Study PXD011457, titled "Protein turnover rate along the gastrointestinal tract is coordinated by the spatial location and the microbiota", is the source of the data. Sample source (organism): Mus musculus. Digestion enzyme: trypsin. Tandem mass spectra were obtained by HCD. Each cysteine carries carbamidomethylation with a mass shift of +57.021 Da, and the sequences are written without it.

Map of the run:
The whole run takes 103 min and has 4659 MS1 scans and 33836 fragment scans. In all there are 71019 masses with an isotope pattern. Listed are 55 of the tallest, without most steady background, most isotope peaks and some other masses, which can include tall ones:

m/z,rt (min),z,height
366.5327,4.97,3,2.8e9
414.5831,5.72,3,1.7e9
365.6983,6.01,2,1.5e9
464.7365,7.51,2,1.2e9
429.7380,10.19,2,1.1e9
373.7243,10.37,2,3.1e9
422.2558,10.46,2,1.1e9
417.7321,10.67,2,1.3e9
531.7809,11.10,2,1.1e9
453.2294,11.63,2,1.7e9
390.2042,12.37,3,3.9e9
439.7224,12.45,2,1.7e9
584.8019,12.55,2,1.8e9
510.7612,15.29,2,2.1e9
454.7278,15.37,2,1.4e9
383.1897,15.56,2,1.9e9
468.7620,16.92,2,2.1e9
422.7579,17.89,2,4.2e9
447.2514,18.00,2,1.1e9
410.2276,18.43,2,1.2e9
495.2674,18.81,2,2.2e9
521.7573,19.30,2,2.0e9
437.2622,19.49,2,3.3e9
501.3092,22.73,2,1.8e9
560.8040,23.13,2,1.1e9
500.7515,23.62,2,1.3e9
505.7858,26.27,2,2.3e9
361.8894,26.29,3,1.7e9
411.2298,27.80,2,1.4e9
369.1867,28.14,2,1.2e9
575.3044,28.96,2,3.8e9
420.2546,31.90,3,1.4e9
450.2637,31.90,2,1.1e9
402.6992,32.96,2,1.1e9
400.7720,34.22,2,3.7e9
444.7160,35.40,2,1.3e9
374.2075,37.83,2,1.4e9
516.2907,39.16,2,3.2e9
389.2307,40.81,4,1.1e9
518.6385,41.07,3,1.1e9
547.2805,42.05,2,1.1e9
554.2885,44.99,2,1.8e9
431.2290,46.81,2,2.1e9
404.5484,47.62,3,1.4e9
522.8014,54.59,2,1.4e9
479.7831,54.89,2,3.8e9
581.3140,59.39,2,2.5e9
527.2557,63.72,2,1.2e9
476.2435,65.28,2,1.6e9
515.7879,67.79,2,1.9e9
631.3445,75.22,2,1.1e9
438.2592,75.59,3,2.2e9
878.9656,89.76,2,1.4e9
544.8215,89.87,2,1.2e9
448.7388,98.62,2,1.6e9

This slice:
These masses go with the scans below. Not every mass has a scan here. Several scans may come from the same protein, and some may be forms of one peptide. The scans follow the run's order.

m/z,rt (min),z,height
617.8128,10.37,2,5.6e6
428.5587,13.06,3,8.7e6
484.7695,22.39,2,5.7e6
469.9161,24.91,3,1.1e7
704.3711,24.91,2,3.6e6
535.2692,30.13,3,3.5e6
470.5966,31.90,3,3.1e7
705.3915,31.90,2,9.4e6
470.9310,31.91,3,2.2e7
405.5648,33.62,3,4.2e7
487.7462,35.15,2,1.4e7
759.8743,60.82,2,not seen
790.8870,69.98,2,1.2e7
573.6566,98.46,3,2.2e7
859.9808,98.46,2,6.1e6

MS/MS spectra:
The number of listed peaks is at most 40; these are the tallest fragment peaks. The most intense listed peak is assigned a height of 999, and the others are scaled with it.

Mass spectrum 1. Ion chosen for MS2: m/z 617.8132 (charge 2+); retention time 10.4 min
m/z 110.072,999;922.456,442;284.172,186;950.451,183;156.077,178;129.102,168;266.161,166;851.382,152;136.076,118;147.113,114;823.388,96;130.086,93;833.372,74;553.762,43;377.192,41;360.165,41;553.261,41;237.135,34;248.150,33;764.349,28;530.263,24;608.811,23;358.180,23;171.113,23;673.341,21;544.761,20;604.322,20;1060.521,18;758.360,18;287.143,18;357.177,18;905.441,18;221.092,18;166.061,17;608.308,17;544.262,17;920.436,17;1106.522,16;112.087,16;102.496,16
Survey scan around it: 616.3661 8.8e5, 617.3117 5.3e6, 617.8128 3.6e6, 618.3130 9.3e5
Matched peaks: 147.11 is y1 | 284.17 is y2 | 758.36 is y7 | 221.09 is b2 | 377.19 is b3 | 604.32 is b6 | 764.35 is b7 | 851.38 is b8 | 950.45 is b9 | 544.26 is b10^2 | 129.10 is y1-H2O | 130.09 is y1-NH3 | 266.16 is y2-H2O | 360.17 is b3-NH3 | 833.37 is b8-H2O | 823.39 is a8 | 922.46 is a9 | 608.31 is prec-H2O^2 | 171.11 is int VA | 237.14 is int VH | 110.07 is immonium H | 112.09 is immonium R-NH3 | 136.08 is immonium Y | 544.76 is b10^2 M+1 | 608.81 is prec-H2O^2 M+1
Peptide call: YGRVAGCSVHK at M+1 - confident
Protein: RNA-binding protein Raly (Raly, Q64012)

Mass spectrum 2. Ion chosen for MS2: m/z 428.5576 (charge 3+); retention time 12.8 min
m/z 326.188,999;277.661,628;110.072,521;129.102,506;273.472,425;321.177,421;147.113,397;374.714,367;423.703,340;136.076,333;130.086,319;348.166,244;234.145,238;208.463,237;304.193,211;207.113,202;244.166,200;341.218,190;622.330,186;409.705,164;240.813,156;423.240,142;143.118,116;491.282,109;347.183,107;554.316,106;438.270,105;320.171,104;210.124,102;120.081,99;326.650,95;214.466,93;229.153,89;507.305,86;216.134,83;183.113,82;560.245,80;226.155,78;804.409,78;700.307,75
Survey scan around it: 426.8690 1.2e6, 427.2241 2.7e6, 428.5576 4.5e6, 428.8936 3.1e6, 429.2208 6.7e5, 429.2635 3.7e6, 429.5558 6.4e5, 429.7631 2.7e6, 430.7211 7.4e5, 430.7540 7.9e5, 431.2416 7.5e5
Matched peaks: 147.11 is y1 | 244.17 is y2 | 341.22 is y3 | 438.27 is y4 | 326.65 is b5^2 | 423.70 is b7^2 | 129.10 is y1-H2O | 130.09 is y1-NH3 | 226.16 is y2-H2O | 234.15 is b4-H2O^2 | 554.32 is b5-H3PO4 | 277.66 is b5-H3PO4^2 | 326.19 is b6-H3PO4^2 | 374.71 is b7-H3PO4^2 | 423.24 is b8-H3PO4^2
Peptide call: RRTAS(+79.97)PPPPPK - likely / RRT(+79.97)ASPPPPPK - unlikely
Protein: Serine/arginine repetitive matrix protein 1 (Srrm1, Q52KI8)

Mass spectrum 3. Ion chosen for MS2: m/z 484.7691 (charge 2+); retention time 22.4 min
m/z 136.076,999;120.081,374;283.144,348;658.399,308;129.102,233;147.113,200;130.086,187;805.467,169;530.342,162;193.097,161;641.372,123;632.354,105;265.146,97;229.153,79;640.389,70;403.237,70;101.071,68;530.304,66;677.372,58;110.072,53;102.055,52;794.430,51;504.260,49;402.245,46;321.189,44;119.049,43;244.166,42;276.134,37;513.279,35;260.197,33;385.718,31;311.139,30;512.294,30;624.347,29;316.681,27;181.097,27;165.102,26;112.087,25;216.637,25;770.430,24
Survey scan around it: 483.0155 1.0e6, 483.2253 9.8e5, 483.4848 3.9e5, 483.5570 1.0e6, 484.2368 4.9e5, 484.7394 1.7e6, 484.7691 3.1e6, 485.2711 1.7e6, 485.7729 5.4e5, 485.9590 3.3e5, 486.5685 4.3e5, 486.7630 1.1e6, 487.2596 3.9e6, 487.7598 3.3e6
Matched peaks: 147.11 is y1 | 260.20 is y2 | 530.34 is y5 | 658.40 is y6 | 805.47 is y7 | 403.24 is y7^2 | 311.14 is b2 | 129.10 is y1-H2O | 130.09 is y1-NH3 | 641.37 is y6-NH3 | 321.19 is y6-NH3^2 | 283.14 is a2 | 276.13 is int FQ | 101.07 is immonium Q | 112.09 is immonium R-NH3 | 120.08 is immonium F | 136.08 is immonium Y
Peptide call: YFQGRGLK - confident
Protein: Ubiquitin carboxyl-terminal hydrolase 39 (Usp39, Q3TIX9)

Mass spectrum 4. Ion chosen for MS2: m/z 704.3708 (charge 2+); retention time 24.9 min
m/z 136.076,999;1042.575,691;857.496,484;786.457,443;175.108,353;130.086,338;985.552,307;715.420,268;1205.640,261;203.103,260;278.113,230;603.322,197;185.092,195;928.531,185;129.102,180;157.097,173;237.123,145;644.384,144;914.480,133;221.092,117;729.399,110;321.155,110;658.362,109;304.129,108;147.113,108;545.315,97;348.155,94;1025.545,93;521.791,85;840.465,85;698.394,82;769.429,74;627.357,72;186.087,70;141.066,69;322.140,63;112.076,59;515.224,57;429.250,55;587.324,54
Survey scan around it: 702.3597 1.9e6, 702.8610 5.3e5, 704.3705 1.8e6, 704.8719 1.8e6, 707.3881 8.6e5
Matched peaks: 147.11 is y1 | 545.32 is y4 | 644.38 is y5 | 715.42 is y6 | 786.46 is y7 | 857.50 is y8 | 429.25 is y8^2 | 928.53 is y9 | 985.55 is y10 | 1042.58 is y11 | 521.79 is y11^2 | 1205.64 is y12 | 603.32 is y12^2 | 203.10 is b2 | 129.10 is y1-H2O | 130.09 is y1-NH3 | 627.36 is y5-NH3 | 698.39 is y6-NH3 | 769.43 is y7-NH3 | 840.47 is y8-NH3 | 1025.55 is y11-NH3 | 185.09 is b2-H2O | 348.16 is b3-H2O | 175.11 is a2 | 186.09 is int GGA | 221.09 is int YG | 278.11 is int YGG | 304.13 is int TYG-H2O | 322.14 is int TYG | 136.08 is immonium Y
Peptide call: TTYGGAAAAVRQNK - confident
Protein: Nuclear pore complex protein Nup153 (Nup153, E9Q3G8)

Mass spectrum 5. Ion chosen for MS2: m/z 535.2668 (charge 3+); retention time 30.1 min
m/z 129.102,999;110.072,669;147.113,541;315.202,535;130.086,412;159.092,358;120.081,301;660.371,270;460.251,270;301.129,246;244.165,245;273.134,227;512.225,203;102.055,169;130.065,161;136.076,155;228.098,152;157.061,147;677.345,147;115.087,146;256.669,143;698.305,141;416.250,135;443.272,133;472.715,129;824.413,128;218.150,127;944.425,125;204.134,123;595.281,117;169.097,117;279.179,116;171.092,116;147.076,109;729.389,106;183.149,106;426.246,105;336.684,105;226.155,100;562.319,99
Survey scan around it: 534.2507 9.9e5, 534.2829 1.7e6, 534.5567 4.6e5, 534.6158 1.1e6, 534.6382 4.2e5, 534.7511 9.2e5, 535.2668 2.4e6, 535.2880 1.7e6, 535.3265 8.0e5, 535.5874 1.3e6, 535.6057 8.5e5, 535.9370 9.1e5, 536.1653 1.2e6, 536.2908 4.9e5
Matched peaks: 147.11 is y1 | 218.15 is y2 | 315.20 is y3 | 416.25 is y4 | 660.37 is y6 | 443.27 is b4 | 944.43 is b8 | 472.72 is b8^2 | 129.10 is y1-H2O | 130.09 is y1-NH3 | 426.25 is b4-NH3 | 102.06 is immonium E | 120.08 is immonium F
Peptide call: KRSAPCEDPFTPAK - probable
Protein: Nuclear pore complex protein Nup153 (Nup153, E9Q3G8)

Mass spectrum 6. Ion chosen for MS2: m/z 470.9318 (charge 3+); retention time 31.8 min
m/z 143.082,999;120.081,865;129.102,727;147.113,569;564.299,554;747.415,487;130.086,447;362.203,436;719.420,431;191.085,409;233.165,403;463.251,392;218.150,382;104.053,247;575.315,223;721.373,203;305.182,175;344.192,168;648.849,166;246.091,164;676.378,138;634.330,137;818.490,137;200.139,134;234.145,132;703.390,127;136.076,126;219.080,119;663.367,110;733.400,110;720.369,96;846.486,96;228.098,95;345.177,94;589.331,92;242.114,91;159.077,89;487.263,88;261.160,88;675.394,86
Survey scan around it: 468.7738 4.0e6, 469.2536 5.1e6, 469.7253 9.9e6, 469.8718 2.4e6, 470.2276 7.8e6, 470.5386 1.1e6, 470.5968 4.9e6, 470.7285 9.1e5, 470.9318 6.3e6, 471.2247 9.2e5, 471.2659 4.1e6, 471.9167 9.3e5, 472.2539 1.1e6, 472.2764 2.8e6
Matched peaks: 147.11 is y1 | 218.15 is y2 | 305.18 is y3 | 362.20 is y4 | 463.25 is y5 | 564.30 is y6 | 663.37 is y7 | 575.32 is y12^2 | 648.85 is y13^2 | 261.16 is b2 | 676.38 is b6 | 747.42 is b7 | 846.49 is b8 | 129.10 is y1-H2O | 130.09 is y1-NH3 | 200.14 is y2-H2O | 344.19 is y4-H2O | 345.18 is y4-NH3 | 233.17 is a2 | 719.42 is a7 | 818.49 is a8 | 159.08 is int TG | 120.08 is immonium F
Peptide call: LFARSTAVTTGSAK at M+1 - confident
Protein: RNA-binding protein Raly (Raly, Q64012)

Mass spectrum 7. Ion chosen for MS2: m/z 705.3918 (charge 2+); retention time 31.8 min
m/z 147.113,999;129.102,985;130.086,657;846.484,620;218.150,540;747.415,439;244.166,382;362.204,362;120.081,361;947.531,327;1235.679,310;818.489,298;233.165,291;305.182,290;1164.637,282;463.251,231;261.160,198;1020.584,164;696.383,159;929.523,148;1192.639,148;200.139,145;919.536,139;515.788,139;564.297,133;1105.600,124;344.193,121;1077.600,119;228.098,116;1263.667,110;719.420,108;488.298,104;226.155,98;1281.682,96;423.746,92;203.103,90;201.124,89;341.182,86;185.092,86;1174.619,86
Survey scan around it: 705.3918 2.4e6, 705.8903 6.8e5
Matched peaks: 147.11 is y1 | 218.15 is y2 | 305.18 is y3 | 362.20 is y4 | 463.25 is y5 | 564.30 is y6 | 261.16 is b2 | 488.30 is b4 | 747.42 is b7 | 846.48 is b8 | 423.75 is b8^2 | 947.53 is b9 | 1105.60 is b11 | 1192.64 is b12 | 1263.67 is b13 | 129.10 is y1-H2O | 130.09 is y1-NH3 | 200.14 is y2-H2O | 201.12 is y2-NH3 | 344.19 is y4-H2O | 929.52 is b9-H2O | 515.79 is b10-H2O^2 | 1174.62 is b12-H2O | 233.17 is a2 | 719.42 is a7 | 818.49 is a8 | 919.54 is a9 | 1077.60 is a11 | 1164.64 is a12 | 1235.68 is a13 | 696.38 is prec-H2O^2 | 185.09 is int TT-H2O | 203.10 is int TT | 120.08 is immonium F
Peptide call: LFARSTAVTTGSAK - confident
Protein: RNA-binding protein Raly (Raly, Q64012)

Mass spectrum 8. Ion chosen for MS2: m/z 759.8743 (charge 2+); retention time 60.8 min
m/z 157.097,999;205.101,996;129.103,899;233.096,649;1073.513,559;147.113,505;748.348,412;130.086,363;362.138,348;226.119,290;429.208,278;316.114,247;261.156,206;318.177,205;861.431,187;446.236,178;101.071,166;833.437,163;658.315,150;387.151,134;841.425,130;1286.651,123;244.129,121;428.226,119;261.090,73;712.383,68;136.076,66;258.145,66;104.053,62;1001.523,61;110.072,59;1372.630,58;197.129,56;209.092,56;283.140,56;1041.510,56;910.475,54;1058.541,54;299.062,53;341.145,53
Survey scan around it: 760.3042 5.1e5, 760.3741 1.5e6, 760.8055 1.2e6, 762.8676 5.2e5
Matched peaks: 147.11 is y1 | 261.16 is y2 | 318.18 is y3 | 446.24 is y4 | 658.32 is y6 | 1058.54 is y9 | 1286.65 is y11 | 233.10 is b2 | 362.14 is b3 | 748.35 is b6 | 861.43 is b7 | 1073.51 is b9 | 1372.63 is b12 | 129.10 is y1-H2O | 130.09 is y1-NH3 | 244.13 is y2-NH3 | 428.23 is y4-H2O | 429.21 is y4-NH3 | 910.48 is y8-NH3 | 1041.51 is y9-NH3 | 205.10 is a2 | 833.44 is a7 | 261.09 is int ME | 341.15 is int PDQ | 101.07 is immonium Q | 104.05 is immonium M
Peptide call: TMEVMRLPDQGNK - confident
Protein: Large ribosomal subunit protein mL48 (Mrpl48, Q8JZS9)

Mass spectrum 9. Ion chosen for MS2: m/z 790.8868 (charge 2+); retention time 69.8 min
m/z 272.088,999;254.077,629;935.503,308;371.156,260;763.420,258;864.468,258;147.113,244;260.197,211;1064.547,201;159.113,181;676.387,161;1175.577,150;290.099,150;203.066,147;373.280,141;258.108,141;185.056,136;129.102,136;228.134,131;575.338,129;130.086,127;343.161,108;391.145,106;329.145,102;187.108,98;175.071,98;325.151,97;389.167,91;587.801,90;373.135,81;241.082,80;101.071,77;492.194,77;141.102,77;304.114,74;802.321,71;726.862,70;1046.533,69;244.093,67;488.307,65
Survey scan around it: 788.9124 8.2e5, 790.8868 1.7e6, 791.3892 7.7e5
Matched peaks: 147.11 is y1 | 260.20 is y2 | 373.28 is y3 | 488.31 is y4 | 575.34 is y5 | 676.39 is y6 | 763.42 is y7 | 864.47 is y8 | 935.50 is y9 | 1064.55 is y10 | 203.07 is b2 | 290.10 is b3 | 389.17 is b4 | 129.10 is y1-H2O | 130.09 is y1-NH3 | 1046.53 is y10-H2O | 1175.58 is y11-NH3 | 587.80 is y11-H2O^2 | 185.06 is b2-H2O | 272.09 is b3-H2O | 371.16 is b4-H2O | 175.07 is a2 | 159.11 is int SV-CO | 187.11 is int SV | 228.13 is int VQ | 258.11 is int QE | 304.11 is int TSD | 329.15 is int QEA | 391.15 is int STSD | 101.07 is immonium Q
Peptide call: DSSVQEATSTSDILK - confident
Protein: Serine/arginine repetitive matrix protein 1 (Srrm1, Q52KI8)

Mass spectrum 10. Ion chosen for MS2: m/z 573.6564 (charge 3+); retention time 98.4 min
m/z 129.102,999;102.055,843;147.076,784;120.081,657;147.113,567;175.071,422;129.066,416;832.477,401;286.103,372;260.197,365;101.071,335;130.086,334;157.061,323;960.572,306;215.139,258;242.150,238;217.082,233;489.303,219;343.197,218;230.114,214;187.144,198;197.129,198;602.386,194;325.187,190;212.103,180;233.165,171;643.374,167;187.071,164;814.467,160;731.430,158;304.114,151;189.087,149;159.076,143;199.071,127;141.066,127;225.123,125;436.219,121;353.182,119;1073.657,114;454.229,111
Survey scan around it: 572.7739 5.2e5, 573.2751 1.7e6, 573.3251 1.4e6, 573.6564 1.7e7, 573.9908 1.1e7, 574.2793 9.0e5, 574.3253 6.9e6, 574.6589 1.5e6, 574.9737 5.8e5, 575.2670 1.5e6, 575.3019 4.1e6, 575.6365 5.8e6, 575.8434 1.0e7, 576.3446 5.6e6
Matched peaks: 147.11 is y1 | 260.20 is y2 | 489.30 is y4 | 602.39 is y5 | 731.43 is y6 | 832.48 is y7 | 960.57 is y8 | 1073.66 is y9 | 175.07 is b2 | 304.11 is b3 | 129.10 is y1-H2O | 130.09 is y1-NH3 | 814.47 is y7-H2O | 643.37 is y11-NH3^2 | 157.06 is b2-H2O | 286.10 is b3-H2O | 147.08 is a2 | 187.14 is int TI-CO | 189.09 is int SE-CO | 197.13 is int TI-H2O | 199.07 is int SE-H2O | 212.10 is int QT-H2O | 215.14 is int TI | 217.08 is int SE | 230.11 is int QT | 242.15 is int LQ | 325.19 is int LQT-H2O | 343.20 is int LQT | 101.07 is immonium Q | 102.06 is immonium E
Peptide call: SSELQTIKTELTQIK - confident
Protein: RNA-binding protein Raly (Raly, Q64012)

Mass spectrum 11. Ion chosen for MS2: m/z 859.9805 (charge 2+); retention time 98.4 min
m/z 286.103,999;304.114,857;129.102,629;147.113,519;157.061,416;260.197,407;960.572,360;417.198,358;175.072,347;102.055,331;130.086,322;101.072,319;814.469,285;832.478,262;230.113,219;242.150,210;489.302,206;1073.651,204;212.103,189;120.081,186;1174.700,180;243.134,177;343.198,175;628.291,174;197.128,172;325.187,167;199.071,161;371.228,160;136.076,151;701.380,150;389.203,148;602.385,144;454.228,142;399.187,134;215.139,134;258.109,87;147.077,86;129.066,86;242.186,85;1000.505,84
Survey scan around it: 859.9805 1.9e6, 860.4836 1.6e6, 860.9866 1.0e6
Same neutral mass as scan 10, at another charge and at about the same time. The peaks in common include that scan's b3, y1, y2, y4, y5, y7, y8 and y9.
Matched peaks: 147.11 is y1 | 260.20 is y2 | 489.30 is y4 | 602.39 is y5 | 832.48 is y7 | 960.57 is y8 | 1073.65 is y9 | 1174.70 is y10 | 175.07 is b2 | 304.11 is b3 | 417.20 is b4 | 129.10 is y1-H2O | 130.09 is y1-NH3 | 242.19 is y2-H2O | 371.23 is y3-NH3 | 814.47 is y7-H2O | 157.06 is b2-H2O | 286.10 is b3-H2O | 399.19 is b4-H2O | 628.29 is b6-H2O | 147.08 is a2 | 389.20 is a4 | 197.13 is int TI-H2O | 212.10 is int QT-H2O | 215.14 is int TI | 230.11 is int QT | 242.15 is int LQ | 243.13 is int EL | 325.19 is int LQT-H2O | 343.20 is int LQT | 101.07 is immonium Q | 102.06 is immonium E
Peptide call: SSELQTIKTELTQIK - confident
Protein: RNA-binding protein Raly (Raly, Q64012)

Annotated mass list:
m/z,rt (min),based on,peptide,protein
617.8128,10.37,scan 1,YGRVAGCSVHK at M+1,Raly
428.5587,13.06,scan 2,RRTAS(+79.97)PPPPPK (site uncertain),Srrm1
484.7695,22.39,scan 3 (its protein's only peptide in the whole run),YFQGRGLK,Usp39 (rests on one peptide)
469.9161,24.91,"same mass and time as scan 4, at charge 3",TTYGGAAAAVRQNK,Nup153
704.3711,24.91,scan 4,TTYGGAAAAVRQNK,Nup153
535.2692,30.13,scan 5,KRSAPCEDPFTPAK,Nup153
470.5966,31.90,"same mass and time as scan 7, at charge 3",LFARSTAVTTGSAK,Raly
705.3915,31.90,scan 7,LFARSTAVTTGSAK,Raly
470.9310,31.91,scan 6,LFARSTAVTTGSAK at M+1,Raly
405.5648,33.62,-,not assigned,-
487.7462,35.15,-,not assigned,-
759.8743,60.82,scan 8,TMEVMRLPDQGNK,Mrpl48
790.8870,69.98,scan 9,DSSVQEATSTSDILK,Srrm1
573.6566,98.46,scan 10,SSELQTIKTELTQIK,Raly
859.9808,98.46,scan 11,SSELQTIKTELTQIK,Raly

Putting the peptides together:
- Scans 1, 6, 7, 10 and 11: 3 peptides of RNA-binding protein Raly (Raly, Q64012). These scans cover residues 45-55, 166-179 and 184-198 of its 312 residues.
- Scans 2 and 9: 2 peptides of Serine/arginine repetitive matrix protein 1 (Srrm1, Q52KI8). These scans cover residues 232-246 and 631-641 of its 946 residues.
- Scans 4 and 5: 2 peptides of Nuclear pore complex protein Nup153 (Nup153, E9Q3G8). These scans cover residues 265-278 and 584-597 of its 1462 residues.